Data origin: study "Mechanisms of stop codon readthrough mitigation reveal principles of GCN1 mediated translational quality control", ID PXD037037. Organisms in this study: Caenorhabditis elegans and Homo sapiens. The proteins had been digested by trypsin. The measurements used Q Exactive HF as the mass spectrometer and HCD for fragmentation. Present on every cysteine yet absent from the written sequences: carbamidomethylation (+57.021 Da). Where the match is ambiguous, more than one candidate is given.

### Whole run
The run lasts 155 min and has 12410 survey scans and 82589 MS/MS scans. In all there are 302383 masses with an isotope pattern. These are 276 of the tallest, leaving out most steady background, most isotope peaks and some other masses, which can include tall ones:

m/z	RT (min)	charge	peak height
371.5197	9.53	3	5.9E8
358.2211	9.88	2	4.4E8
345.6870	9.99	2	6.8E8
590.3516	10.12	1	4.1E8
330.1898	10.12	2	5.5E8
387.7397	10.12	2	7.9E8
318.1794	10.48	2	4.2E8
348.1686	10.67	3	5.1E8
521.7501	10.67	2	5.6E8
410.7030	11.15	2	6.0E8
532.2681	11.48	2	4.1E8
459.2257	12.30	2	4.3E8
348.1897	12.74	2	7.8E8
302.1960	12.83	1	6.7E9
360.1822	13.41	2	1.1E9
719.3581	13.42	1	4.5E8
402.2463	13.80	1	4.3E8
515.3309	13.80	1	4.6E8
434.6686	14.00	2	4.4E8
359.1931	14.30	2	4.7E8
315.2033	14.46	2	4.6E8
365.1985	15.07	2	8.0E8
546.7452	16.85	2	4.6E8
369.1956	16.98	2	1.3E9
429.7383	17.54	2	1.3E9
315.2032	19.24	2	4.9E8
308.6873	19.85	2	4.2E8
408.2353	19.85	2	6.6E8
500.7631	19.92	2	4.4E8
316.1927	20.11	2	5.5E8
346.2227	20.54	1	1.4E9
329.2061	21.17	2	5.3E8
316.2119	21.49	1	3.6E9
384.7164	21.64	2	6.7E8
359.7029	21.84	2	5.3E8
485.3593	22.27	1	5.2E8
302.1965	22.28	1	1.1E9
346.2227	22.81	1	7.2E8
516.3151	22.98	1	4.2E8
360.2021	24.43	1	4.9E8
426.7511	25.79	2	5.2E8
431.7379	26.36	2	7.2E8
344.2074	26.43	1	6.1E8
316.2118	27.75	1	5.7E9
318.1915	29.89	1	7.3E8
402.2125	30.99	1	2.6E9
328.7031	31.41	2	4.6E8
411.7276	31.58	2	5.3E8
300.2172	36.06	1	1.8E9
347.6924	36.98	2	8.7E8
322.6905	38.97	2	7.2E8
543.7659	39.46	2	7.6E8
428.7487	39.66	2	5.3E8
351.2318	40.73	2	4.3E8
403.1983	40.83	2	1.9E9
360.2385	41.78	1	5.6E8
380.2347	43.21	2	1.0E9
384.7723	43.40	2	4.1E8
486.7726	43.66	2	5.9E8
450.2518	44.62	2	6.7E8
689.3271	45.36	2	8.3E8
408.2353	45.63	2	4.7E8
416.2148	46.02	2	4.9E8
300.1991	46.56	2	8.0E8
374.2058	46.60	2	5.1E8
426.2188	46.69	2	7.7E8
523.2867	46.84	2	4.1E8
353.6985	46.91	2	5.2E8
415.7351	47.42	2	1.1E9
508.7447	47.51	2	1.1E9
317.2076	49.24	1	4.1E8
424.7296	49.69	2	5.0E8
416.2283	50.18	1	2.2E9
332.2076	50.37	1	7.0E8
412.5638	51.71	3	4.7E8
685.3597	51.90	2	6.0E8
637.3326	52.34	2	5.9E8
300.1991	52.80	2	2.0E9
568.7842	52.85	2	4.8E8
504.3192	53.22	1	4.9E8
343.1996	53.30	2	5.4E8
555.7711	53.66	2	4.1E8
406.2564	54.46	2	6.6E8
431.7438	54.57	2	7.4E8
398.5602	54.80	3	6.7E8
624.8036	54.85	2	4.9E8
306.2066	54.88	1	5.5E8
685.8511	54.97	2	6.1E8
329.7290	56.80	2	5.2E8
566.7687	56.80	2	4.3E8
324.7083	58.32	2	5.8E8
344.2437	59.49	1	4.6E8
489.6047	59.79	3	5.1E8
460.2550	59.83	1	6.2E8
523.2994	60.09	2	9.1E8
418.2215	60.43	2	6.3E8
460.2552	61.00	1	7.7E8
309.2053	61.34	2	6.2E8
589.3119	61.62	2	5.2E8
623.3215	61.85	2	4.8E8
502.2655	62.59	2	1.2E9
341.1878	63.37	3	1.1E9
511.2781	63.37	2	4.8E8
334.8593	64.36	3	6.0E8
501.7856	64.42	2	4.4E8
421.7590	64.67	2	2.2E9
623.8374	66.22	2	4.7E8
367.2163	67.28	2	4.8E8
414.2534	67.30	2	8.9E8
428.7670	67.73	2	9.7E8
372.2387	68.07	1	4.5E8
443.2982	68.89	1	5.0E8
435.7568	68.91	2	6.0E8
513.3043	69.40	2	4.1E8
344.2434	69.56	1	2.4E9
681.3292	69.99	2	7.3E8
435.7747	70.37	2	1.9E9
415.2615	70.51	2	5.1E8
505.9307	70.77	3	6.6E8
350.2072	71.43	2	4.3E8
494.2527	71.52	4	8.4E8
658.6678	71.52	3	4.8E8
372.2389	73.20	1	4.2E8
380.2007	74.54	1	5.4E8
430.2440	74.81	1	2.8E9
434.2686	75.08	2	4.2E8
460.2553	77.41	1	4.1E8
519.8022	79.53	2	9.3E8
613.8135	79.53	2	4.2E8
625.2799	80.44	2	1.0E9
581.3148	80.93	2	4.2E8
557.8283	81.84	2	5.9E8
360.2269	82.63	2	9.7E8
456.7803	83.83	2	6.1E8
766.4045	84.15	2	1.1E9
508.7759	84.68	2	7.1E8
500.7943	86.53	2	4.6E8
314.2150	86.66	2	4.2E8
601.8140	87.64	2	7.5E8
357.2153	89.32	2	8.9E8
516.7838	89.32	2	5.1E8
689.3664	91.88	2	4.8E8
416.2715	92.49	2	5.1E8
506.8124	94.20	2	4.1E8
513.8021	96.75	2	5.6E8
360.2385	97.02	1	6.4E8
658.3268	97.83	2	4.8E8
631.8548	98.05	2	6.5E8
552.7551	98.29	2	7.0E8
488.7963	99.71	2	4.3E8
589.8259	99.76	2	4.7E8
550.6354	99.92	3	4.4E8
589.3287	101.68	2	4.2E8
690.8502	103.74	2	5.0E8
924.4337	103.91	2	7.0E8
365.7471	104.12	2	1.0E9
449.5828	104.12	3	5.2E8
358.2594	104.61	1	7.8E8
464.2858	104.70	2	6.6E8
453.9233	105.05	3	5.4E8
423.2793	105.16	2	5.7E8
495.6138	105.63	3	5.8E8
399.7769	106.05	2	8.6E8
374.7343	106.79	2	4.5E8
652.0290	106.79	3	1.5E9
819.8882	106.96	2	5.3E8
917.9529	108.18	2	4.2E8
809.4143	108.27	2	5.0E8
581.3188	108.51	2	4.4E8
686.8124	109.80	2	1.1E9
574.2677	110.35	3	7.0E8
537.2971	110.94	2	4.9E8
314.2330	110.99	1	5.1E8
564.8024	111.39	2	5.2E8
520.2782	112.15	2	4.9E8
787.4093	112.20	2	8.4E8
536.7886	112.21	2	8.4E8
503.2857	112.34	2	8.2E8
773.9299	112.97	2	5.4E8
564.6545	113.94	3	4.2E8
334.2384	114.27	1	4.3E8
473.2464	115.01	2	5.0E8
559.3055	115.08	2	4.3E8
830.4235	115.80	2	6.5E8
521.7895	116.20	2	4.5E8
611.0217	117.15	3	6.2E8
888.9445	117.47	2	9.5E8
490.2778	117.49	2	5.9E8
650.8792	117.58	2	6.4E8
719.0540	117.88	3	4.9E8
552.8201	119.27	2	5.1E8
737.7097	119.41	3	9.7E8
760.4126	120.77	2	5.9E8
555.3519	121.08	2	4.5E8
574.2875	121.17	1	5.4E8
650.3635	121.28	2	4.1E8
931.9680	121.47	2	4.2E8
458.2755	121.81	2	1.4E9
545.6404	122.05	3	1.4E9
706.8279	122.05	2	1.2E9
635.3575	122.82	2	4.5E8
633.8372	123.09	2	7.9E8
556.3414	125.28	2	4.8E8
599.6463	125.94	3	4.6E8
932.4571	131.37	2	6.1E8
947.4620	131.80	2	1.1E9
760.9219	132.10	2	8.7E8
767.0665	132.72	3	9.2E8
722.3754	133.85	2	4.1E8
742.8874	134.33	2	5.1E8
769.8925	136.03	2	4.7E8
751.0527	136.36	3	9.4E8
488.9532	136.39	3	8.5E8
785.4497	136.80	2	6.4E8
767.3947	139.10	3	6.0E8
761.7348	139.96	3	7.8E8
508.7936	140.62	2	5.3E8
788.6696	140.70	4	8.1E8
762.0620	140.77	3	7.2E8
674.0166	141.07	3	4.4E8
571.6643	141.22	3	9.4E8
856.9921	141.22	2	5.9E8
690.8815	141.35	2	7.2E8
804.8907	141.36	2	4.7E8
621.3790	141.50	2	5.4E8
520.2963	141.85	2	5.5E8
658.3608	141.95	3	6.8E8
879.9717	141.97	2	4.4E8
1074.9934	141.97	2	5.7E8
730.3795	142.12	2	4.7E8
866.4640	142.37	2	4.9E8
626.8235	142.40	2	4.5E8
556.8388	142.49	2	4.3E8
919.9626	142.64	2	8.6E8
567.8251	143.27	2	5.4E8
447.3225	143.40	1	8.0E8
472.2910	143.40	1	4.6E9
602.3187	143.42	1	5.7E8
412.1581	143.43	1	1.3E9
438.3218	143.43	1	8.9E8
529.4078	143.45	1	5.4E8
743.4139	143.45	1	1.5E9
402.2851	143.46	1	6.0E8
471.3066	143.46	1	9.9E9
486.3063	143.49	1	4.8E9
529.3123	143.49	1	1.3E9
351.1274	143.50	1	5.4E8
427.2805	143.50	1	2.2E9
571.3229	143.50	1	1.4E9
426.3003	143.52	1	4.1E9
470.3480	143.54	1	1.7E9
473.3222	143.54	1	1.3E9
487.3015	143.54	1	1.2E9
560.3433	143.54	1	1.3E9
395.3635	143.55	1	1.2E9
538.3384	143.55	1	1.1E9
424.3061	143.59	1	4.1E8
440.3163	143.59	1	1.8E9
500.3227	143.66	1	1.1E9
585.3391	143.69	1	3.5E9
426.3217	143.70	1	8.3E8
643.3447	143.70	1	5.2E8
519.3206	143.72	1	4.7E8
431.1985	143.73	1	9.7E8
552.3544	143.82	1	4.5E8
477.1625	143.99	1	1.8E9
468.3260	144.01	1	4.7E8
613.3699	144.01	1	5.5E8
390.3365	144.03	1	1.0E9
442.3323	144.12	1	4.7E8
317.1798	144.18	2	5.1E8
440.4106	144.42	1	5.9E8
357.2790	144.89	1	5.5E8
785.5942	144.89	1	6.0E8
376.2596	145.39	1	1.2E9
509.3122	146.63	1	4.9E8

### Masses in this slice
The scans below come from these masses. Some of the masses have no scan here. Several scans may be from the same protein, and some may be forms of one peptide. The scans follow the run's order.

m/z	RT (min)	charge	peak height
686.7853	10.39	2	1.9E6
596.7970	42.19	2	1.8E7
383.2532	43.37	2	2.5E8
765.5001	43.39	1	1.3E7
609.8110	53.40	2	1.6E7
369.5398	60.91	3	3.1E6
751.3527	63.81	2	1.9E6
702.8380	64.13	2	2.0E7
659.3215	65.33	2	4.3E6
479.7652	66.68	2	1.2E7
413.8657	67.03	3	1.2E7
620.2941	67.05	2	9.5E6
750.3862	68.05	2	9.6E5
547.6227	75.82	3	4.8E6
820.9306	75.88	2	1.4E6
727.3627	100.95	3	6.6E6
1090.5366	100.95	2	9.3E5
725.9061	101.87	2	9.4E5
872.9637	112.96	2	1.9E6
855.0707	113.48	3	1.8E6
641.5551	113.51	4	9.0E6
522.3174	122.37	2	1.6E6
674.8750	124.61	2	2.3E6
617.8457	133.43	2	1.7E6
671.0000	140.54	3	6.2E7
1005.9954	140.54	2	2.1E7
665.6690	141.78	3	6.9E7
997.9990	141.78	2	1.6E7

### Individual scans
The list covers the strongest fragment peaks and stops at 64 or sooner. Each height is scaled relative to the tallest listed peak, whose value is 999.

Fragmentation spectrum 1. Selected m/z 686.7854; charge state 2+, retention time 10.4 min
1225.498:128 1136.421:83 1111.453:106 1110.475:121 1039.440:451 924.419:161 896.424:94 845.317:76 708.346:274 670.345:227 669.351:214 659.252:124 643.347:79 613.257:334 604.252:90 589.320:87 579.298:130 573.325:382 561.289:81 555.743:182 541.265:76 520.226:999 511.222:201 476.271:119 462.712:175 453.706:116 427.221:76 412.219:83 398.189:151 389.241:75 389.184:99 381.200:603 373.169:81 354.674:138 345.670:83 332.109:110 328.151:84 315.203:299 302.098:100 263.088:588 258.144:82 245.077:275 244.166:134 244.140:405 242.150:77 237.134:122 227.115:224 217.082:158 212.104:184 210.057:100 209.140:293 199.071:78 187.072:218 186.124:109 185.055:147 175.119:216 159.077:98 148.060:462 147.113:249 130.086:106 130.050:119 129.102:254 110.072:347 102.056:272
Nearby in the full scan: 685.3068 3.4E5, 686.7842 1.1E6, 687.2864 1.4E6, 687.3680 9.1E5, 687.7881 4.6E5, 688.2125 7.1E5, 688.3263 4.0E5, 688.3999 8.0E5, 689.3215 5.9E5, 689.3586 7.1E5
First choice: SRHPTESEDADE 0.99
Source protein: Nuclear envelope integral membrane protein (nemp-1, Q19293)
Fragment matches:
148.060 → y(1)
263.088 → y(2)
244.140 → b(2)
381.200 → b(3)
579.298 → b(5)
708.346 → b(6)
354.674 → b(6)²⁺
398.189 → b(7)²⁺
924.419 → b(8)
462.712 → b(8)²⁺
1039.440 → b(9)
520.226 → b(9)²⁺
1110.475 → b(10)
555.743 → b(10)²⁺
1225.498 → b(11)
613.257 → b(11)²⁺
130.050 → y(1)-H2O
245.077 → y(2)-H2O
227.115 → b(2)-NH3
561.289 → b(5)-H2O
345.670 → b(6)-H2O²⁺
389.184 → b(7)-H2O²⁺
453.706 → b(8)-H2O²⁺
511.222 → b(9)-H2O²⁺
604.252 → b(11)-H2O²⁺
896.424 → a(8)
159.077 → internal DA-CO
187.072 → internal DA
199.071 → internal ES-H2O
217.082 → internal ES
302.098 → internal DAD
328.151 → internal PTE
332.109 → internal SED
659.252 → internal PTESED
102.056 → E immonium
110.072 → H immonium

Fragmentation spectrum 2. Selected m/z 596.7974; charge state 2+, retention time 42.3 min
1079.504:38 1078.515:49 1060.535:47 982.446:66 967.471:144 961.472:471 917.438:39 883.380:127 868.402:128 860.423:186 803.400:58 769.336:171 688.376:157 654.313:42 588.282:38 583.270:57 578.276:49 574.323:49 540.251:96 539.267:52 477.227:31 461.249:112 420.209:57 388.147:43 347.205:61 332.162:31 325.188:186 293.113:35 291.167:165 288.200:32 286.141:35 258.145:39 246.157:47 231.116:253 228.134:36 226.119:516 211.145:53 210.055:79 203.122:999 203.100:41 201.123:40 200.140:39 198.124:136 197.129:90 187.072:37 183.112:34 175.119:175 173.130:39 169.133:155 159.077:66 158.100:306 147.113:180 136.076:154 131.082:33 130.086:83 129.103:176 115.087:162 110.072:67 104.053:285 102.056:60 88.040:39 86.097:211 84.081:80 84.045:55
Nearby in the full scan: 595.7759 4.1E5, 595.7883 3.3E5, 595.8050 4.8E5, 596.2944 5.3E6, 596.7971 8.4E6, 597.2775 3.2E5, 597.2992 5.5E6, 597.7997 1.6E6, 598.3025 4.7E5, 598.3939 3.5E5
First choice: IPVNDSYQEK 0.99
Source protein: Tyrosine-protein phosphatase vhp-1 (vhp-1, Q10038)
Fragment matches:
147.113 → y(1)
654.313 → y(5)
769.336 → y(6)
883.380 → y(7)
982.446 → y(8)
1079.504 → y(9)
540.251 → y(9)²⁺
211.145 → b(2)
917.438 → b(8)
129.103 → y(1)-H2O
130.086 → y(1)-NH3
258.145 → y(2)-H2O
588.282 → parent-NH3²⁺
84.045 → E-H2O immonium
84.081 → K-NH3 immonium
86.097 → L/I immonium
88.040 → D immonium
102.056 → E immonium
136.076 → Y immonium

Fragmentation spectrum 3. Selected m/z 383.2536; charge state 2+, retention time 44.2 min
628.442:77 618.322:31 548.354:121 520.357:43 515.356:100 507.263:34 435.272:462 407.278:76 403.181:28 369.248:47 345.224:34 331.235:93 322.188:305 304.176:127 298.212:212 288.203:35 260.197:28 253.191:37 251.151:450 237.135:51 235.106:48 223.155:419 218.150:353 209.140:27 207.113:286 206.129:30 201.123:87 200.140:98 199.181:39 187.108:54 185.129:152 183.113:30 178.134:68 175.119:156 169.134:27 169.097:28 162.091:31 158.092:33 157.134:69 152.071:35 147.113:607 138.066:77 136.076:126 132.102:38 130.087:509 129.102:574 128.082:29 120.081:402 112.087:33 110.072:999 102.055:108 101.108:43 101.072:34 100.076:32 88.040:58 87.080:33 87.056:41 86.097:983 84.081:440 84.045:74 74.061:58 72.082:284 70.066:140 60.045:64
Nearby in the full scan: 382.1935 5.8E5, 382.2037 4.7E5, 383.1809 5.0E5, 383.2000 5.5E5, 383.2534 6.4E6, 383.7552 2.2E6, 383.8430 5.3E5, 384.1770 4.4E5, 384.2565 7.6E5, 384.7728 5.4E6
First choice: HLALIAK 0.99
Source protein: Small ribosomal subunit protein uS19 (rps-15, Q9XVP0)
Fragment matches:
147.113 → y(1)
218.150 → y(2)
331.235 → y(3)
515.356 → y(5)
628.442 → y(6)
251.151 → b(2)
322.188 → b(3)
435.272 → b(4)
548.354 → b(5)
129.102 → y(1)-H2O
130.087 → y(1)-NH3
200.140 → y(2)-H2O
201.123 → y(2)-NH3
304.176 → b(3)-H2O
223.155 → a(2)
407.278 → a(4)
520.357 → a(5)
157.134 → internal LA-CO
185.129 → internal LA
298.212 → internal LAL
369.248 → internal ALIA
84.081 → K-NH3 immonium
86.097 → L/I immonium
101.108 → K immonium
110.072 → H immonium

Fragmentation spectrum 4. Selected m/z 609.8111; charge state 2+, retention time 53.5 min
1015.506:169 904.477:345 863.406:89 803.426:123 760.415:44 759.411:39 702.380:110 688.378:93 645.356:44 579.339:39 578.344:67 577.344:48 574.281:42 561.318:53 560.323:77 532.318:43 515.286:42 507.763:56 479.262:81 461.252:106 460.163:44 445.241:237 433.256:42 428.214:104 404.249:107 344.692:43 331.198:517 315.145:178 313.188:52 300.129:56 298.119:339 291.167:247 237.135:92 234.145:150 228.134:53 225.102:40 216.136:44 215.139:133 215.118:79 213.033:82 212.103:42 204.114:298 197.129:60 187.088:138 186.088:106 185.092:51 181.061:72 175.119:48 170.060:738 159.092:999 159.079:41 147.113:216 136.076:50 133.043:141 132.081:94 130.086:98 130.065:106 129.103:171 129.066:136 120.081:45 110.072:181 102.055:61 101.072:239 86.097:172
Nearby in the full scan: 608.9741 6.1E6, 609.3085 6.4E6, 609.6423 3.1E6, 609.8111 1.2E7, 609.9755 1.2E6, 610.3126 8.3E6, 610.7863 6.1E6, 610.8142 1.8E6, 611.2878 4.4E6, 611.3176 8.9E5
First choice: WQTTGSINPSK 0.99
Source protein: C-type lectin domain-containing protein 91 (clec-91, Q94417)
Fragment matches:
147.113 → y(1)
234.145 → y(2)
331.198 → y(3)
445.241 → y(4)
645.356 → y(6)
702.380 → y(7)
803.426 → y(8)
904.477 → y(9)
315.145 → b(2)
129.103 → y(1)-H2O
130.086 → y(1)-NH3
216.136 → y(2)-H2O
313.188 → y(3)-H2O
428.214 → y(4)-NH3
1015.506 → y(10)-NH3
507.763 → y(10)-H2O²⁺
298.119 → b(2)-NH3
185.092 → internal PS
212.103 → internal NP
228.134 → internal IN
86.097 → L/I immonium
101.072 → Q immonium
159.092 → W immonium
Likely interfering peptide: EIVHVQAGQCGNQIGSK, 3+, precursor 608.97. Ions: y(3) 291.167, y(4) 404.249, b(4) 479.262, y(8) 863.406

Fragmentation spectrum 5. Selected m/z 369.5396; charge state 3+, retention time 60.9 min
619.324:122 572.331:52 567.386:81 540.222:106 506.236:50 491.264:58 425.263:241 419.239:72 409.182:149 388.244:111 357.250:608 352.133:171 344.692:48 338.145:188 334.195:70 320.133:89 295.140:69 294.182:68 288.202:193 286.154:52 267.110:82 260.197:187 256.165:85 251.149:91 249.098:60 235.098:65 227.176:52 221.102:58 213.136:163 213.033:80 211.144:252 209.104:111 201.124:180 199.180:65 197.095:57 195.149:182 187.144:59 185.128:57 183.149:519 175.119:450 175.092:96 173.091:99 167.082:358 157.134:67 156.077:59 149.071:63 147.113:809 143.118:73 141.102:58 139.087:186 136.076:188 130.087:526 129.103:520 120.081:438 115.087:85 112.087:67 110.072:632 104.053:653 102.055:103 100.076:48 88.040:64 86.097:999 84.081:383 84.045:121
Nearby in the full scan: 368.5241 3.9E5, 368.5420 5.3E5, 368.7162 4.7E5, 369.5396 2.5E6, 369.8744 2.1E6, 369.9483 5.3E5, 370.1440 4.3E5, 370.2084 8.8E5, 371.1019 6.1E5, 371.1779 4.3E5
First choice: MAEHAPIPIK 0.99
Source protein: U5 small nuclear ribonucleoprotein 200 kDa helicase (snrp-200, Q9U2G0)
Fragment matches:
147.113 → y(1)
260.197 → y(2)
357.250 → y(3)
567.386 → y(5)
388.244 → y(7)²⁺
235.098 → b(4)²⁺
540.222 → b(5)
129.103 → y(1)-H2O
130.087 → y(1)-NH3
175.092 → a(2)
183.149 → internal PI-CO
209.104 → internal HA
211.144 → internal PI
249.098 → internal EH-H2O
267.110 → internal EH
320.133 → internal AEH-H2O
338.145 → internal AEH
409.182 → internal AEHA
419.239 → internal HAPI
84.045 → E-H2O immonium
84.081 → K-NH3 immonium
86.097 → L/I immonium
102.055 → E immonium
104.053 → M immonium
110.072 → H immonium

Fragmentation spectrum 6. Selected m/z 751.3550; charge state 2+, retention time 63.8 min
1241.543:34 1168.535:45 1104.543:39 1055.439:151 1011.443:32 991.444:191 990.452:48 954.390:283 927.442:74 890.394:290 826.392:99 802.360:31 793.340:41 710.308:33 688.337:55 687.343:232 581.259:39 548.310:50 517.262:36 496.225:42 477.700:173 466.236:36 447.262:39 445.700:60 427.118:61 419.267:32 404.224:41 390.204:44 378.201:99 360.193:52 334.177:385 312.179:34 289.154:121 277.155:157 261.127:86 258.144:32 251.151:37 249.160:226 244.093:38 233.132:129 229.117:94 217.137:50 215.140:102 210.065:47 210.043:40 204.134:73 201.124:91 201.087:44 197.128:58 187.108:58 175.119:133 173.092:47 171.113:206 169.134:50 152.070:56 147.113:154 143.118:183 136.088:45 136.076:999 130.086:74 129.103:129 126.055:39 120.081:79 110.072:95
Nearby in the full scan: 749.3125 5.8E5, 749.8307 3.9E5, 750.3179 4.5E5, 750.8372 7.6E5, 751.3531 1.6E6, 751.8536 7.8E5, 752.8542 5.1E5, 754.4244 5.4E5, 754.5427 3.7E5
First choice: AVYITPM[Oxidation]EDM[Oxidation]ATK 0.99
Source protein: U5 small nuclear ribonucleoprotein 200 kDa helicase (snrp-200, Q9U2G0)
Fragment matches:
147.113 → y(1)
466.236 → y(4)
581.259 → y(5)
710.308 → y(6)
954.390 → y(8)
477.700 → y(8)²⁺
1055.439 → y(9)
1168.535 → y(10)
171.113 → b(2)
334.177 → b(3)
447.262 → b(4)
548.310 → b(5)
129.103 → y(1)-H2O
130.086 → y(1)-NH3
517.262 → y(5)-CH4SO
793.340 → y(7)-CH4SO
890.394 → y(8)-CH4SO
445.700 → y(8)-CH4SO²⁺
991.444 → y(9)-CH4SO
143.118 → a(2)
419.267 → a(4)
173.092 → internal AT
197.128 → internal IT-H2O
215.140 → internal IT
249.160 → internal YI-CO
277.155 → internal YI
360.193 → internal YIT-H2O
378.201 → internal YIT
136.076 → Y immonium

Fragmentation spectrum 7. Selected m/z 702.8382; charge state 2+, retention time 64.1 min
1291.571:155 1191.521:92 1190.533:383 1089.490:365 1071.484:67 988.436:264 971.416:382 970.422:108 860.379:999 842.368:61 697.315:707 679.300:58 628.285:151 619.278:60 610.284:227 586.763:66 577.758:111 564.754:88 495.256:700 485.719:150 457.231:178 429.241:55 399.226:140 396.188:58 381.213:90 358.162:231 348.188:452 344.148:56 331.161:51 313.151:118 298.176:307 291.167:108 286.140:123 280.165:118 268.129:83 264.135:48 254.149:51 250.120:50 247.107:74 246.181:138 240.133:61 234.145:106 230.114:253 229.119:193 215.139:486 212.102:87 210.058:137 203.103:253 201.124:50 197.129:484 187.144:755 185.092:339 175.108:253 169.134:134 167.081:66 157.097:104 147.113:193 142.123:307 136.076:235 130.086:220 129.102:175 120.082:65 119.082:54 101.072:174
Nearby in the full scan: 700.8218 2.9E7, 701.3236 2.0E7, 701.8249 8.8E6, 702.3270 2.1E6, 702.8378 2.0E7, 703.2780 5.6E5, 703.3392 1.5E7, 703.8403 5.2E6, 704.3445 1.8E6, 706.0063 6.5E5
First choice: ITTTQYSDFGGSK 0.99
Source protein: CUB_2 domain-containing protein (C49C3.9, Q9XUF6)
Fragment matches:
147.113 → y(1)
234.145 → y(2)
291.167 → y(3)
348.188 → y(4)
495.256 → y(5)
610.284 → y(6)
697.315 → y(7)
860.379 → y(8)
988.436 → y(9)
1089.490 → y(10)
1190.533 → y(11)
1291.571 → y(12)
215.139 → b(2)
129.102 → y(1)-H2O
130.086 → y(1)-NH3
331.161 → y(4)-NH3
679.300 → y(7)-H2O
842.368 → y(8)-H2O
970.422 → y(9)-H2O
971.416 → y(9)-NH3
485.719 → y(9)-H2O²⁺
1071.484 → y(10)-H2O
586.763 → y(11)-H2O²⁺
197.129 → b(2)-H2O
298.176 → b(3)-H2O
399.226 → b(4)-H2O
187.144 → a(2)
175.108 → internal TT-CO
185.092 → internal TT-H2O
203.103 → internal TT
212.102 → internal TQ-H2O
230.114 → internal TQ
101.072 → Q immonium
120.082 → F immonium
136.076 → Y immonium

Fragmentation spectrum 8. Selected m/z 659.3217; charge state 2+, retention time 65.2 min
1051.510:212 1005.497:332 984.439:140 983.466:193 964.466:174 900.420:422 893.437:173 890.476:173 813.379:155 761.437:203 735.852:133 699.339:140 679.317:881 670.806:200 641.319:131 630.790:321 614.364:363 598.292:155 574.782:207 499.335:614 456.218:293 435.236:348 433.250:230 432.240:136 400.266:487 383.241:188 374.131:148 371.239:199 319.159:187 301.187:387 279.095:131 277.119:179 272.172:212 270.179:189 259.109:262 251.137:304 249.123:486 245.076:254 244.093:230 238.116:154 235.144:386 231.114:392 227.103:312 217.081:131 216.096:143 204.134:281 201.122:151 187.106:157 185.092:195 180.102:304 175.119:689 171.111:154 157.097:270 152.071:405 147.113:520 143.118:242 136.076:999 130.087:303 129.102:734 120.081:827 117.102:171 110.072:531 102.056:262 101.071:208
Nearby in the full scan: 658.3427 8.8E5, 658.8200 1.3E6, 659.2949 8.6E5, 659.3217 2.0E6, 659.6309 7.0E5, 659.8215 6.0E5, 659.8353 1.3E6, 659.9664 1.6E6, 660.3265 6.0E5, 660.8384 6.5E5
First choice: GVIM[Oxidation]SNTYPYR selected as M+1 0.99
Source protein: CUB_2 domain-containing protein (C49C3.9, Q9XUF6)
Fragment matches:
175.119 → y(1)
435.236 → y(3)
598.292 → y(4)
699.339 → y(5)
813.379 → y(6)
900.420 → y(7)
157.097 → b(2)
270.179 → b(3)
129.102 → a(2)
136.076 → Y immonium

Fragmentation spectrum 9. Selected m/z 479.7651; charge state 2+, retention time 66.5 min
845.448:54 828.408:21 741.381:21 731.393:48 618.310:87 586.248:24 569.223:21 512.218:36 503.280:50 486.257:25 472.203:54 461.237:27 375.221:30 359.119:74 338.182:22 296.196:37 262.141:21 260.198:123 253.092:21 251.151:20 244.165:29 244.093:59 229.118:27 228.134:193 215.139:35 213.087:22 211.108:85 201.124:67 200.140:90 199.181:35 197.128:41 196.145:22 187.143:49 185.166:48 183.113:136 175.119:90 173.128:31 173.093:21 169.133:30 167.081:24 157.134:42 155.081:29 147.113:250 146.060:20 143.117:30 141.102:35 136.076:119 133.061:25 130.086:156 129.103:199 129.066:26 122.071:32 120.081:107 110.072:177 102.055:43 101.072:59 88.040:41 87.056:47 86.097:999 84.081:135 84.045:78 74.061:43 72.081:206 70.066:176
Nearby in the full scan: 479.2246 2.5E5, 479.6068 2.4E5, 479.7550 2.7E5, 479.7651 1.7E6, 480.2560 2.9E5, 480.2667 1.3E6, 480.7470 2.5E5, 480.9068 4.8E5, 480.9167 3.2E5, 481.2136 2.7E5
First choice: LNIDQDIK 0.99
Source protein: CUB_2 domain-containing protein (C49C3.9, Q9XUF6)
Fragment matches:
147.113 → y(1)
260.198 → y(2)
375.221 → y(3)
503.280 → y(4)
618.310 → y(5)
731.393 → y(6)
228.134 → b(2)
129.103 → y(1)-H2O
130.086 → y(1)-NH3
486.257 → y(4)-NH3
828.408 → y(7)-NH3
211.108 → b(2)-NH3
200.140 → a(2)
201.124 → internal ID-CO
229.118 → internal ID
244.093 → internal DQ
359.119 → internal DQD
472.203 → internal IDQD
84.045 → Q-NH3 immonium
84.081 → K-NH3 immonium
86.097 → L/I immonium
87.056 → N immonium
88.040 → D immonium
101.072 → Q immonium

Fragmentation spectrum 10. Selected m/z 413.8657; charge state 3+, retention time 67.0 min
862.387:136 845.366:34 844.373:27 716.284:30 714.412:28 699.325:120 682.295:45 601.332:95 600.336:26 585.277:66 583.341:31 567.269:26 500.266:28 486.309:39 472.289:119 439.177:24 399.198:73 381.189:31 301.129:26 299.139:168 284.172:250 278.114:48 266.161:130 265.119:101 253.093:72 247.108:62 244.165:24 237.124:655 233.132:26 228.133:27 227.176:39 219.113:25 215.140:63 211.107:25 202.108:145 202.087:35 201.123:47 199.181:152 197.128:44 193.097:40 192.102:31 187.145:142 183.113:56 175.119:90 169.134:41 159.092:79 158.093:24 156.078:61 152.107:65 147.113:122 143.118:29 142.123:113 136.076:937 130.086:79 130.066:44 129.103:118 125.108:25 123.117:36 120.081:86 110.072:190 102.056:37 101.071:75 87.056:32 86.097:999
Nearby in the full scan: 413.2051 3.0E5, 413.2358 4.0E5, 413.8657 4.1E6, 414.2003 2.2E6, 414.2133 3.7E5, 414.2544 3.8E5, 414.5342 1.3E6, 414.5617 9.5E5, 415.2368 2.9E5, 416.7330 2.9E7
First choice: LTYYNWDHK 0.99
Source protein: C-type lectin domain-containing protein 91 (clec-91, Q94417)
Fragment matches:
147.113 → y(1)
284.172 → y(2)
399.198 → y(3)
585.277 → y(4)
699.325 → y(5)
862.387 → y(6)
215.140 → b(2)
129.103 → y(1)-H2O
130.086 → y(1)-NH3
266.161 → y(2)-H2O
381.189 → y(3)-H2O
567.269 → y(4)-H2O
682.295 → y(5)-NH3
844.373 → y(6)-H2O
845.366 → y(6)-NH3
197.128 → b(2)-H2O
187.145 → a(2)
237.124 → internal TY-CO
247.108 → internal TY-H2O
253.093 → internal DH
265.119 → internal TY
278.114 → internal YN
301.129 → internal NW
439.177 → internal WDH
86.097 → L/I immonium
87.056 → N immonium
110.072 → H immonium
136.076 → Y immonium
159.092 → W immonium

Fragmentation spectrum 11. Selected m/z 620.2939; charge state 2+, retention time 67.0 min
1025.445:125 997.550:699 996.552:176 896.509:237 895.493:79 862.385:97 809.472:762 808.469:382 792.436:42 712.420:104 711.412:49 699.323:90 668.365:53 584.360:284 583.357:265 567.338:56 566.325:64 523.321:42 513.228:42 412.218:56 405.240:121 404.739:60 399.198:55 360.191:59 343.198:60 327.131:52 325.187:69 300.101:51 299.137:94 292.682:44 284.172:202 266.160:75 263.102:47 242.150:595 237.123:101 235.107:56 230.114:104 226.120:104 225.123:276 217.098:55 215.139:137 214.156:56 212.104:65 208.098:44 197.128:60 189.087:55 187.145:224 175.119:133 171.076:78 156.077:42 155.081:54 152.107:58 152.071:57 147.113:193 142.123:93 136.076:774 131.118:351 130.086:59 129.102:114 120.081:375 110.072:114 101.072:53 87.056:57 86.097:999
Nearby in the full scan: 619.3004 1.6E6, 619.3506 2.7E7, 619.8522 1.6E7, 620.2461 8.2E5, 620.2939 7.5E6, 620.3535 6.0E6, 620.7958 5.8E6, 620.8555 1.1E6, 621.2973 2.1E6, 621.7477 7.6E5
Same neutral mass as scan 10, at another charge and at about the same time. The peaks in common include scan 10's b(2), y(1), y(2), y(3), y(5) and y(6).
First choice: LTYYNWDHK 0.99
Source protein: C-type lectin domain-containing protein 91 (clec-91, Q94417)
Fragment matches:
147.113 → y(1)
284.172 → y(2)
399.198 → y(3)
699.323 → y(5)
862.385 → y(6)
1025.445 → y(7)
513.228 → y(7)²⁺
215.139 → b(2)
129.102 → y(1)-H2O
130.086 → y(1)-NH3
266.160 → y(2)-H2O
197.128 → b(2)-H2O
360.191 → b(3)-H2O
187.145 → a(2)
86.097 → L/I immonium
87.056 → N immonium
110.072 → H immonium
136.076 → Y immonium
Likely interfering peptide: IQTSPGAPPTLR, 2+, precursor 619.35. Ions: y(1) 175.119, b(2) 242.150, b(3) 343.198, y(5) 583.357, y(7) 711.412, y(8) 808.469, y(10) 996.552

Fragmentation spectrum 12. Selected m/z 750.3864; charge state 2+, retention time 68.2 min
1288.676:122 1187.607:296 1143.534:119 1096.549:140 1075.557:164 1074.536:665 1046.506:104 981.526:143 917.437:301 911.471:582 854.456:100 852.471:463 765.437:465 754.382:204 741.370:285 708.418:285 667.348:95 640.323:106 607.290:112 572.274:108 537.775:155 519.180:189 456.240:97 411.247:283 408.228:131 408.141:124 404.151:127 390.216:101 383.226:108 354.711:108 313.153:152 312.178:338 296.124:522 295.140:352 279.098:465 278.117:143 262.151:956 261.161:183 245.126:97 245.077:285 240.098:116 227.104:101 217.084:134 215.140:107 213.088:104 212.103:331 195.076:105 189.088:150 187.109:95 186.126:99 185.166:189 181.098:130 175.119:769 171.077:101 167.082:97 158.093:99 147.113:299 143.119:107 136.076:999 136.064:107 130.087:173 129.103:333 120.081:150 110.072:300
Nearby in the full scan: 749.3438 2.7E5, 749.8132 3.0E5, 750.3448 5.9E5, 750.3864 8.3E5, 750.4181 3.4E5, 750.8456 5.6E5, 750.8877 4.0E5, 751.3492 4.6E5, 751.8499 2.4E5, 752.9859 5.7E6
First choice: NPTLYGITHEQAR 0.99
Source protein: U5 small nuclear ribonucleoprotein 200 kDa helicase (snrp-200, Q9U2G0)
Fragment matches:
175.119 → y(1)
640.323 → y(5)
741.370 → y(6)
854.456 → y(7)
911.471 → y(8)
456.240 → y(8)²⁺
1074.536 → y(9)
537.775 → y(9)²⁺
1187.607 → y(10)
1288.676 → y(11)
212.103 → b(2)
313.153 → b(3)
158.093 → y(1)-NH3
195.076 → b(2)-NH3
295.140 → b(3)-H2O
296.124 → b(3)-NH3
408.228 → b(4)-H2O
572.274 → b(5)-NH3
215.140 → internal TL
110.072 → H immonium
136.076 → Y immonium

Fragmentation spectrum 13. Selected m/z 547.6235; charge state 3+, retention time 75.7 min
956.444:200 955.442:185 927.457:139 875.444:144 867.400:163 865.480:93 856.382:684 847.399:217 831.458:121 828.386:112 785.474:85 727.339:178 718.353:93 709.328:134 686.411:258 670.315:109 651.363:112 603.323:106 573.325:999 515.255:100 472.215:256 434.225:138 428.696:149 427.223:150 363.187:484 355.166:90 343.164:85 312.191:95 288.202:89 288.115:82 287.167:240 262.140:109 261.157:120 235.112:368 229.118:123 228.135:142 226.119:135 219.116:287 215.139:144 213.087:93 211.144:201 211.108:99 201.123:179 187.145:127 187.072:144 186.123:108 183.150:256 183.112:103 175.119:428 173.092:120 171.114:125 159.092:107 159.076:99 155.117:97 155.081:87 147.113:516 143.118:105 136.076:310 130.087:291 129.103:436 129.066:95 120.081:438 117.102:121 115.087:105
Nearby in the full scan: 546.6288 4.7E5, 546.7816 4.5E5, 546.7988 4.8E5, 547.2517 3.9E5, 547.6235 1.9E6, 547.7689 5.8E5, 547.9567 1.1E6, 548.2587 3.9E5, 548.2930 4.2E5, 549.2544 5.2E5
First choice: GREEPTGEVLPITDK 0.99
Source protein: U5 small nuclear ribonucleoprotein 200 kDa helicase (snrp-200, Q9U2G0)
Fragment matches:
147.113 → y(1)
262.140 → y(2)
363.187 → y(3)
573.325 → y(5)
287.167 → y(5)²⁺
686.411 → y(6)
785.474 → y(7)
472.215 → b(4)
670.315 → b(6)
727.339 → b(7)
856.382 → b(8)
428.696 → b(8)²⁺
955.442 → b(9)
129.103 → y(1)-H2O
130.087 → y(1)-NH3
173.092 → y(3)-H2O²⁺
709.328 → b(7)-H2O
355.166 → b(7)-H2O²⁺
828.386 → a(8)
927.457 → a(9)
312.191 → internal PIT
956.444 → b(9) M+1

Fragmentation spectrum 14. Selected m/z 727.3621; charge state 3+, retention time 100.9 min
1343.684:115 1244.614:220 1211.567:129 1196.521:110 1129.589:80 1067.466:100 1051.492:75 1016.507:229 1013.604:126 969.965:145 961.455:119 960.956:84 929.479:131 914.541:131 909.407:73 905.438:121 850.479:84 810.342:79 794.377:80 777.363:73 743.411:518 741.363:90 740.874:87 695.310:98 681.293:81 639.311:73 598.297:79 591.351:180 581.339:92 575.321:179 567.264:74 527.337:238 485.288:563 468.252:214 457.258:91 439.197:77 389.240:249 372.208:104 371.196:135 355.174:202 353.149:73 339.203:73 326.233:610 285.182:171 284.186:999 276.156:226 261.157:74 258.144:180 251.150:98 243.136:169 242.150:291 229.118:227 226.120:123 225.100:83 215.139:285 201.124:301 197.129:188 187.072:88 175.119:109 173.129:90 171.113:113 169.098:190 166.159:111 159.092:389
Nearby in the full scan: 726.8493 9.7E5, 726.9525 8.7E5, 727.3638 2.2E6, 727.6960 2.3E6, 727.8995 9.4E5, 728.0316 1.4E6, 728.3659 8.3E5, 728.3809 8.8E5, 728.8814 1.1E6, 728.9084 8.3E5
First choice: AAVENGASHVDISGEPAWIEK 0.99
Source protein: Lipid droplet localized protein (ldp-1, Q9GZE9)
Fragment matches:
276.156 → y(2)
389.240 → y(3)
575.321 → y(4)
743.411 → y(6)
372.208 → y(6)²⁺
929.479 → y(8)
1016.507 → y(9)
1129.589 → y(10)
1244.614 → y(11)
1343.684 → y(12)
740.874 → y(13)²⁺
905.438 → y(17)²⁺
969.965 → y(18)²⁺
242.150 → b(3)
371.196 → b(4)
1051.492 → b(11)
258.144 → y(2)-H2O
960.956 → y(18)-H2O²⁺
961.455 → y(18)-NH3²⁺
794.377 → b(17)-H2O²⁺
355.174 → internal PAW
439.197 → internal SHVD
159.092 → W immonium

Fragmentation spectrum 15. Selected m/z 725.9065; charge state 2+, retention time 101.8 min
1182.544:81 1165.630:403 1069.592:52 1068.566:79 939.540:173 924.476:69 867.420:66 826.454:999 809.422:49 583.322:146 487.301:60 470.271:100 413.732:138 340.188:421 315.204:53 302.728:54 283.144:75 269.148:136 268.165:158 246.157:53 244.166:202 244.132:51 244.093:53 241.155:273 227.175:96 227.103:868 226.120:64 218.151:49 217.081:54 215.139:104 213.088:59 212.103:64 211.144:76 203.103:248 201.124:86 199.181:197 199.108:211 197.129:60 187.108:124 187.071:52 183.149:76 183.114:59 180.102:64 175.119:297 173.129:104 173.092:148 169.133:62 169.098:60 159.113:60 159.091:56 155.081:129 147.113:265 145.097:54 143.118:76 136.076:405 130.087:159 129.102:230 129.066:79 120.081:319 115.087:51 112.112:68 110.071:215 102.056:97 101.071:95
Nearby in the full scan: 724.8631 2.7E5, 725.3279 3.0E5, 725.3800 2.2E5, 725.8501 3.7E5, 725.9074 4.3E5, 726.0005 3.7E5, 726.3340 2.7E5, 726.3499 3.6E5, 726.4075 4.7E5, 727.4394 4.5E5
First choice: ATLPELPNQAAVAR 0.99
Source protein: F-box/WD repeat-containing protein lin-23 (lin-23, Q09990)
Fragment matches:
175.119 → y(1)
246.157 → y(2)
487.301 → y(5)
826.454 → y(8)
413.732 → y(8)²⁺
939.540 → y(9)
470.271 → y(9)²⁺
1165.630 → y(11)
583.322 → y(11)²⁺
173.092 → b(2)
809.422 → y(8)-NH3
155.081 → b(2)-H2O
268.165 → b(3)-H2O
145.097 → a(2)
340.188 → internal LPE
101.071 → Q immonium
102.056 → E immonium

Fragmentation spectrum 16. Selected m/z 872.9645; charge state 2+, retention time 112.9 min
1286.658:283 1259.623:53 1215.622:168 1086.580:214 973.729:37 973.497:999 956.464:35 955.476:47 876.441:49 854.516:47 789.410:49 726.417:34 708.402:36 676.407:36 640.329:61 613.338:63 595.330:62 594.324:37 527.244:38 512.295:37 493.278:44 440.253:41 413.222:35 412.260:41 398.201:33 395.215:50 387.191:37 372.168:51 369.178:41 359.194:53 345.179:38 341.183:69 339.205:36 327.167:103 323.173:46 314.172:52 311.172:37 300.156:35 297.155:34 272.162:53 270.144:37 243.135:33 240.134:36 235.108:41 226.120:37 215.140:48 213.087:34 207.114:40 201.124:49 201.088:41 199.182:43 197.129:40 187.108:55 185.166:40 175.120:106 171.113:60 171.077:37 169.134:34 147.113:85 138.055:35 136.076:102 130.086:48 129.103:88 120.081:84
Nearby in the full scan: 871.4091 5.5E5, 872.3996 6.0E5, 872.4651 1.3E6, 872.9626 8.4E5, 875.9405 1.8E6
First choice: IGTSVAELPSPSTELSR selected as M+1 0.99
Source protein: Tyrosine-protein phosphatase vhp-1 (vhp-1, Q10038)
Fragment matches:
175.120 → y(1)
789.410 → y(7)
876.441 → y(8)
973.497 → y(9)
1086.580 → y(10)
1215.622 → y(11)
1286.658 → y(12)
171.113 → b(2)
272.162 → b(3)
359.194 → b(4)
955.476 → y(9)-H2O
956.464 → y(9)-NH3
341.183 → b(4)-H2O
440.253 → b(5)-H2O
640.329 → b(7)-H2O
187.108 → internal SV
201.088 → internal AE
201.124 → internal LS
215.140 → internal EL-CO
243.135 → internal EL
300.156 → internal VAE
314.172 → internal AEL
345.179 → internal GTSV
369.178 → internal PSPS
387.191 → internal SVAE

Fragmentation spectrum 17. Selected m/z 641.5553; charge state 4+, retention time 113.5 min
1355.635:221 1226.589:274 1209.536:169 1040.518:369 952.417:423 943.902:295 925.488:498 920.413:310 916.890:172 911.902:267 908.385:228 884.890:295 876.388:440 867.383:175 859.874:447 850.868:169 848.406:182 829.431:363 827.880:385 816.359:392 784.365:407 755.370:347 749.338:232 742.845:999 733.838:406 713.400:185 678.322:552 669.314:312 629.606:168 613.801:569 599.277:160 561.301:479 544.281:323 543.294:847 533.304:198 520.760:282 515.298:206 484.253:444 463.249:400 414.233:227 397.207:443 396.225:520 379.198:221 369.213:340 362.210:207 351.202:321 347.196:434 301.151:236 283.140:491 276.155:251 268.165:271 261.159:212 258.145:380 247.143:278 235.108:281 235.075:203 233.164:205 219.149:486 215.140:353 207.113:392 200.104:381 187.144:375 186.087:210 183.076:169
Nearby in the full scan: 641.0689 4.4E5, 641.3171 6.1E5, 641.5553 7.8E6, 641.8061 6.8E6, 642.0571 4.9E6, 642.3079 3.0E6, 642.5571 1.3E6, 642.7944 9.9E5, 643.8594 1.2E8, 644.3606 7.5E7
First choice: QATLFVANSM[Oxidation]EEWDAVRDHAEK 0.99
Source protein: C-type lectin domain-containing protein 91 (clec-91, Q94417)
Fragment matches:
276.155 → y(2)
347.196 → y(3)
484.253 → y(4)
599.277 → y(5)
755.370 → y(6)
925.488 → y(8)
463.249 → y(8)²⁺
1040.518 → y(9)
520.760 → y(9)²⁺
1226.589 → y(10)
613.801 → y(10)²⁺
1355.635 → y(11)
678.322 → y(11)²⁺
742.845 → y(12)²⁺
816.359 → y(13)²⁺
859.874 → y(14)²⁺
916.890 → y(15)²⁺
952.417 → y(16)²⁺
200.104 → b(2)
301.151 → b(3)
414.233 → b(4)
561.301 → b(5)
258.145 → y(2)-H2O
669.314 → y(11)-H2O²⁺
733.838 → y(12)-H2O²⁺
784.365 → y(13)-CH4SO²⁺
827.880 → y(14)-CH4SO²⁺
850.868 → y(14)-H2O²⁺
908.385 → y(15)-NH3²⁺
920.413 → y(16)-CH4SO²⁺
943.902 → y(16)-NH3²⁺
1209.536 → y(21)-NH3²⁺
183.076 → b(2)-NH3
283.140 → b(3)-H2O
396.225 → b(4)-H2O
397.207 → b(4)-NH3
543.294 → b(5)-H2O
544.281 → b(5)-NH3
713.400 → b(7)-H2O
186.087 → internal AN
187.144 → internal TL-CO
215.140 → internal TL
219.149 → internal FV-CO
233.164 → internal LF-CO
235.075 → internal SM[Oxidation]
247.143 → internal FV
261.159 → internal LF
362.210 → internal TLF

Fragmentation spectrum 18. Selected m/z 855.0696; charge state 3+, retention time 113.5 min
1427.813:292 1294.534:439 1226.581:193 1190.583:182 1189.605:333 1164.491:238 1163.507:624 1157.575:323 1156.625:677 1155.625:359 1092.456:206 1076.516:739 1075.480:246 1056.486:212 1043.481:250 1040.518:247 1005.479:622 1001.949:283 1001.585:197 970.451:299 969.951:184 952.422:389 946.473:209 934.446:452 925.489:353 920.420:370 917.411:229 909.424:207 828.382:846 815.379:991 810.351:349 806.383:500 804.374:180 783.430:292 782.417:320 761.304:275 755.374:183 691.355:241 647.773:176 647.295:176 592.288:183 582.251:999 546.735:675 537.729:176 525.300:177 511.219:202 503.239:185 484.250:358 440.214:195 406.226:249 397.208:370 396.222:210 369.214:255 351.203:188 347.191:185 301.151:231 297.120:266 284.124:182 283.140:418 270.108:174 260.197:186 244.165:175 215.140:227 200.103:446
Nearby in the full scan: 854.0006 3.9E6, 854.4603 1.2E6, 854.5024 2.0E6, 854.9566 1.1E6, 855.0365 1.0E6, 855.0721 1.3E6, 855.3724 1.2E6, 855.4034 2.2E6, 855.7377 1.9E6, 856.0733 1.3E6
Same neutral mass as scan 17, at another charge and at about the same time. The peaks in common include that scan's b(3), y(3), y(4), y(6), y(8), y(9), y(10) and y(16)²⁺.
First choice: QATLFVANSM[Oxidation]EEWDAVRDHAEK 0.99
Source protein: C-type lectin domain-containing protein 91 (clec-91, Q94417)
Fragment matches:
347.191 → y(3)
484.250 → y(4)
755.374 → y(6)
925.489 → y(8)
1040.518 → y(9)
1226.581 → y(10)
952.422 → y(16)²⁺
1001.949 → y(17)²⁺
1075.480 → y(18)²⁺
200.103 → b(2)
301.151 → b(3)
582.251 → y(5)-NH3
920.420 → y(16)-CH4SO²⁺
969.951 → y(17)-CH4SO²⁺
1043.481 → y(18)-CH4SO²⁺
283.140 → b(3)-H2O
284.124 → b(3)-NH3
396.222 → b(4)-H2O
397.208 → b(4)-NH3
970.451 → y(17)-CH4SO²⁺ M+1

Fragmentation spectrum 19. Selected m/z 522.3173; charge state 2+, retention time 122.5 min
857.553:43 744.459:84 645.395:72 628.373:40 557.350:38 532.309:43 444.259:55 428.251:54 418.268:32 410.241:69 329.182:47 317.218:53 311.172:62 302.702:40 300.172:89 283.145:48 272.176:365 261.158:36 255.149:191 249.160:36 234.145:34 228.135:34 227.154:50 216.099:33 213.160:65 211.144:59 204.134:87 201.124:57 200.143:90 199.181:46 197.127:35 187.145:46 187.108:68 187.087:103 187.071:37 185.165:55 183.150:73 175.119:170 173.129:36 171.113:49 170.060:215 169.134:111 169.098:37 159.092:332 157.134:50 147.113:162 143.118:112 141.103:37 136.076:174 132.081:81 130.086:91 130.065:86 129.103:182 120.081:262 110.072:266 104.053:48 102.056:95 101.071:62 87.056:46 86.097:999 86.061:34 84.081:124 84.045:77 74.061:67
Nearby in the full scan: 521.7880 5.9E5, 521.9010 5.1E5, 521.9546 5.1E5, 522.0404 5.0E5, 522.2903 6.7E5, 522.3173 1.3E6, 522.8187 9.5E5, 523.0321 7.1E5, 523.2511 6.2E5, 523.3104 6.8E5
First choice: WIVLNTIGK 0.99
Source protein: SEC7 domain-containing protein (agef-1, G5EFH7)
Fragment matches:
147.113 → y(1)
204.134 → y(2)
317.218 → y(3)
418.268 → y(4)
532.309 → y(5)
645.395 → y(6)
744.459 → y(7)
857.553 → y(8)
300.172 → b(2)
129.103 → y(1)-H2O
130.086 → y(1)-NH3
187.108 → y(2)-NH3
201.124 → y(4)-NH3²⁺
628.373 → y(6)-NH3
272.176 → a(2)
143.118 → internal IG-CO
171.113 → internal IG
185.165 → internal IV-CO
213.160 → internal IV
216.099 → internal NT
228.135 → internal LN
311.172 → internal LNT-H2O
329.182 → internal LNT
428.251 → internal VLNT
74.061 → T immonium
84.081 → K-NH3 immonium
86.097 → L/I immonium
87.056 → N immonium
159.092 → W immonium

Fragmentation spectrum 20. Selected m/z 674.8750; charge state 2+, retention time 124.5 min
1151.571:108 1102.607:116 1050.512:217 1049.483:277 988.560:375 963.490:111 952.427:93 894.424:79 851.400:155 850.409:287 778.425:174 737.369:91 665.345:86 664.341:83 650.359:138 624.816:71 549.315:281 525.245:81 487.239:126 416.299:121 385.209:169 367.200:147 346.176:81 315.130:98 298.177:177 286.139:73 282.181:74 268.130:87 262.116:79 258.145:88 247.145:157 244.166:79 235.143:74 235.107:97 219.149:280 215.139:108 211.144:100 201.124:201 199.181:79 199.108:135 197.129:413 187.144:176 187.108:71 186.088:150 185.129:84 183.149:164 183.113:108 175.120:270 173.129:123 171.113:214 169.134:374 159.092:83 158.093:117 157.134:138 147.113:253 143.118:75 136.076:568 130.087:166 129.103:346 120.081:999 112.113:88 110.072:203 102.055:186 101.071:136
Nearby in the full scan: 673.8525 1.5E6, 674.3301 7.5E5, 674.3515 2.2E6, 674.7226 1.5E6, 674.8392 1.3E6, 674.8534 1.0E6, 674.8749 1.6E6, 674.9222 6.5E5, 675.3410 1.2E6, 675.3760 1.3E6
First choice: VFNPIQTQVFR 0.99
Source protein: U5 small nuclear ribonucleoprotein 200 kDa helicase (snrp-200, Q9U2G0)
Fragment matches:
175.120 → y(1)
549.315 → y(4)
650.359 → y(5)
778.425 → y(6)
988.560 → y(8)
1102.607 → y(9)
247.145 → b(2)
158.093 → y(1)-NH3
219.149 → a(2)
101.071 → Q immonium
120.081 → F immonium

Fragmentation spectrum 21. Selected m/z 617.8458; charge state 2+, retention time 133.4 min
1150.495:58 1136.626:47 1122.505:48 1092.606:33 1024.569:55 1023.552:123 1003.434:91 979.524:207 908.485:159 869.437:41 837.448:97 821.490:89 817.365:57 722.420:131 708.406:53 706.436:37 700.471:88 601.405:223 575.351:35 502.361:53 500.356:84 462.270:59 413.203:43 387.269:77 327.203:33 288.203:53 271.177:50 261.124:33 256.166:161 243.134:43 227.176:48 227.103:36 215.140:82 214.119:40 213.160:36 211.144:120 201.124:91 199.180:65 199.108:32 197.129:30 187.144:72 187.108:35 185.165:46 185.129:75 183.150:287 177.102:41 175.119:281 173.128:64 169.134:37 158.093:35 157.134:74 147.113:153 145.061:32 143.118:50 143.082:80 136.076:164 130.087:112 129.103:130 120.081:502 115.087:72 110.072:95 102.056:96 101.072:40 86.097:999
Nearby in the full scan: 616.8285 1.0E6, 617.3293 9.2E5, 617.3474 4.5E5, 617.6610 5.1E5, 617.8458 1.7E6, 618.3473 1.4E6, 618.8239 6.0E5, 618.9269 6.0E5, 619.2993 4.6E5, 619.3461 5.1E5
First choice: AAIAADFLSISR 0.98
Source protein: PAP-associated domain-containing protein (gldr-2, G5EFR3)
Fragment matches:
175.119 → y(1)
462.270 → y(4)
575.351 → y(5)
722.420 → y(6)
837.448 → y(7)
908.485 → y(8)
979.524 → y(9)
1092.606 → y(10)
143.082 → b(2)
256.166 → b(3)
327.203 → b(4)
158.093 → y(1)-NH3
115.087 → a(2)
157.134 → internal AI-CO
173.128 → internal LS-CO
185.129 → internal AI
201.124 → internal LS
86.097 → L/I immonium
120.081 → F immonium

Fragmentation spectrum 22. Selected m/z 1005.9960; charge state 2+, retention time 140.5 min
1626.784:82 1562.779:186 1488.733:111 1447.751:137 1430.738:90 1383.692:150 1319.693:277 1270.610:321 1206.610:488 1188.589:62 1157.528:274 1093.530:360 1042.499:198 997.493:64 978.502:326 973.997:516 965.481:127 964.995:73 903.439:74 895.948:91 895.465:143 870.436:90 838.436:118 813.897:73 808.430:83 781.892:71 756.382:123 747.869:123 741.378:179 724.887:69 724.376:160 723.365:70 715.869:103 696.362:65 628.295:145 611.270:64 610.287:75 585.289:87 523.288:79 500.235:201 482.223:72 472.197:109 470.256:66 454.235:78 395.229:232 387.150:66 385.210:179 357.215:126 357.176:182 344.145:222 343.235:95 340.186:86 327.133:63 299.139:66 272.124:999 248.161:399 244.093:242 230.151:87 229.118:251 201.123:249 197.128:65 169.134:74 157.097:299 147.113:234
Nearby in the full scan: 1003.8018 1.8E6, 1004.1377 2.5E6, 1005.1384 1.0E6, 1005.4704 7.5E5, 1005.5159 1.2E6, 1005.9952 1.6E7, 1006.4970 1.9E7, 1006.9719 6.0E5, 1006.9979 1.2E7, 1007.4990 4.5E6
First choice: GVDLDQLLDM[Oxidation]SREQFTK 0.99
Source protein: Small ribosomal subunit protein uS19 (rps-15, Q9XVP0)
Fragment matches:
147.113 → y(1)
248.161 → y(2)
395.229 → y(3)
523.288 → y(4)
808.430 → y(6)
895.465 → y(7)
1042.499 → y(8)
1157.528 → y(9)
1270.610 → y(10)
1383.692 → y(11)
756.382 → y(12)²⁺
1626.784 → y(13)
813.897 → y(13)²⁺
870.436 → y(14)²⁺
157.097 → b(2)
272.124 → b(3)
385.210 → b(4)
500.235 → b(5)
628.295 → b(6)
741.378 → b(7)
230.151 → y(2)-H2O
978.502 → y(8)-CH4SO
1093.530 → y(9)-CH4SO
1206.610 → y(10)-CH4SO
1319.693 → y(11)-CH4SO
1447.751 → y(12)-CH4SO
747.869 → y(12)-NH3²⁺
1562.779 → y(13)-CH4SO
781.892 → y(13)-CH4SO²⁺
838.436 → y(14)-CH4SO²⁺
482.223 → b(5)-H2O
610.287 → b(6)-H2O
611.270 → b(6)-NH3
723.365 → b(7)-H2O
357.215 → a(4)
973.997 → parent-CH4SO²⁺
201.123 → internal DL-CO
229.118 → internal DL
244.093 → internal DQ
344.145 → internal DLD
357.176 → internal LDQ

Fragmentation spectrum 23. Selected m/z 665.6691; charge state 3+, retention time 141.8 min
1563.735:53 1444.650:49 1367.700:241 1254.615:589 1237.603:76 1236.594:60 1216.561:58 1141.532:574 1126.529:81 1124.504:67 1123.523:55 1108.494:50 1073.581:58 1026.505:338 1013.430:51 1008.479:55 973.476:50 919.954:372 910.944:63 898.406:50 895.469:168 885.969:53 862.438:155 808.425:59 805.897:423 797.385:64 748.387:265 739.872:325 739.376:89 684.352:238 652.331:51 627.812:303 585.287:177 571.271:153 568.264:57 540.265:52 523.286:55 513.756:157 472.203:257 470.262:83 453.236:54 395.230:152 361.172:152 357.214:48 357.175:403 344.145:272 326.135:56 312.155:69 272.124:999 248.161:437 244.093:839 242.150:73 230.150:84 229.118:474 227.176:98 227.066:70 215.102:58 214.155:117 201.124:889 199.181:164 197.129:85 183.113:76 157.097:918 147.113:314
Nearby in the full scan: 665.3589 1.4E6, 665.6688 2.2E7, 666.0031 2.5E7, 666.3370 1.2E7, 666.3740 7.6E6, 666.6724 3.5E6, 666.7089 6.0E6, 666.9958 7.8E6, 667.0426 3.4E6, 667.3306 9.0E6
Relative to scan 22, this peptide measures about 15.99 Da lighter. Shared peaks include that scan's b(2), b(3), y(1), y(2), y(3), y(4), y(6) and y(7). Moved by the same mass, divided by the ion's charge: scan 22's y(8) to 1026.505, y(9) to 1141.532, y(10) to 1254.615, y(11) to 1367.700, y(12)²⁺ to 748.387.
First choice: GVDLDQLLDMSREQFTK 0.99
Source protein: Small ribosomal subunit protein uS19 (rps-15, Q9XVP0)
Fragment matches:
147.113 → y(1)
248.161 → y(2)
395.230 → y(3)
523.286 → y(4)
652.331 → y(5)
808.425 → y(6)
895.469 → y(7)
1026.505 → y(8)
513.756 → y(8)²⁺
1141.532 → y(9)
571.271 → y(9)²⁺
1254.615 → y(10)
627.812 → y(10)²⁺
1367.700 → y(11)
684.352 → y(11)²⁺
748.387 → y(12)²⁺
805.897 → y(13)²⁺
862.438 → y(14)²⁺
919.954 → y(15)²⁺
157.097 → b(2)
272.124 → b(3)
230.150 → y(2)-H2O
1123.523 → y(9)-H2O
1124.504 → y(9)-NH3
739.376 → y(12)-H2O²⁺
739.872 → y(12)-NH3²⁺
797.385 → y(13)-NH3²⁺
910.944 → y(15)-H2O²⁺
199.181 → internal LL-CO
201.124 → internal DL-CO
214.155 → internal QL-CO
215.102 → internal VD
227.176 → internal LL
229.118 → internal DL
242.150 → internal QL
244.093 → internal DQ
344.145 → internal DLD
357.175 → internal LDQ
470.262 → internal LDQL
472.203 → internal DLDQ

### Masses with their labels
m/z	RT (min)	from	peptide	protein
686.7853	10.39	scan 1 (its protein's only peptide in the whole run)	SRHPTESEDADE	nemp-1 (rests on one peptide)
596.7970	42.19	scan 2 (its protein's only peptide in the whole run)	IPVNDSYQEK	vhp-1 (rests on one peptide)
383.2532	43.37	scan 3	HLALIAK	rps-15
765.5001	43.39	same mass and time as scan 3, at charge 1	HLALIAK	rps-15
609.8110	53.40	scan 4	WQTTGSINPSK	clec-91
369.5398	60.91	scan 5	MAEHAPIPIK	snrp-200
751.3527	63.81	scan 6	AVYITPM[Oxidation]EDM[Oxidation]ATK	snrp-200
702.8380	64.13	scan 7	ITTTQYSDFGGSK	C49C3.9
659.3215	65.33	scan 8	GVIM[Oxidation]SNTYPYR selected as M+1	C49C3.9
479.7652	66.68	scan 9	LNIDQDIK	C49C3.9
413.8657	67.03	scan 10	LTYYNWDHK	clec-91
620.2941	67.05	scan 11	LTYYNWDHK	clec-91
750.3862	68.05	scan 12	NPTLYGITHEQAR	snrp-200
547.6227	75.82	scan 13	GREEPTGEVLPITDK	snrp-200
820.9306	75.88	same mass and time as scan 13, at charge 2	GREEPTGEVLPITDK	snrp-200
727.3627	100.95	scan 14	AAVENGASHVDISGEPAWIEK	ldp-1
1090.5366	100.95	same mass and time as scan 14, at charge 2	AAVENGASHVDISGEPAWIEK	ldp-1
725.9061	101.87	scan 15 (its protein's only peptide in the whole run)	ATLPELPNQAAVAR	lin-23 (rests on one peptide)
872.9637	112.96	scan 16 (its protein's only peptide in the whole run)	IGTSVAELPSPSTELSR selected as M+1	vhp-1 (rests on one peptide)
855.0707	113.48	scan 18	QATLFVANSM[Oxidation]EEWDAVRDHAEK	clec-91
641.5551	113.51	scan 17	QATLFVANSM[Oxidation]EEWDAVRDHAEK	clec-91
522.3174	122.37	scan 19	WIVLNTIGK	agef-1
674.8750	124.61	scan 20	VFNPIQTQVFR	snrp-200
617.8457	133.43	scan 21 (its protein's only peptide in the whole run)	AAIAADFLSISR	gldr-2 (rests on one peptide)
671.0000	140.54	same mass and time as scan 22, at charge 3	GVDLDQLLDM[Oxidation]SREQFTK	rps-15
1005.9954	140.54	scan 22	GVDLDQLLDM[Oxidation]SREQFTK	rps-15
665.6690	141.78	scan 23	GVDLDQLLDMSREQFTK	rps-15
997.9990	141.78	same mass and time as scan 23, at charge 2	GVDLDQLLDMSREQFTK	rps-15

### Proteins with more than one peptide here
- Scans 2 and 16: 2 peptides of Tyrosine-protein phosphatase vhp-1 (vhp-1, Q10038). These scans cover residues 227-236 and 440-456 of its 657 residues.
- Scans 3, 22 and 23: 2 peptides of Small ribosomal subunit protein uS19 (rps-15, Q9XVP0). These scans cover residues 25-41 and 59-65 of its 151 residues.
- Scans 4, 10, 11, 17 and 18: 3 peptides of C-type lectin domain-containing protein 91 (clec-91, Q94417). These scans cover residues 42-50, 110-131 and 154-164 of its 225 residues.
- Scans 5, 6, 12, 13 and 20: 5 peptides of U5 small nuclear ribonucleoprotein 200 kDa helicase (snrp-200, Q9U2G0). These scans cover residues 32-46, 925-937, 1033-1042, 1321-1331 and 1370-1382 of its 2145 residues.
- Scans 7, 8 and 9: 3 peptides of CUB_2 domain-containing protein (C49C3.9, Q9XUF6). These scans cover residues 78-90, 368-378 and 416-423 of its 491 residues.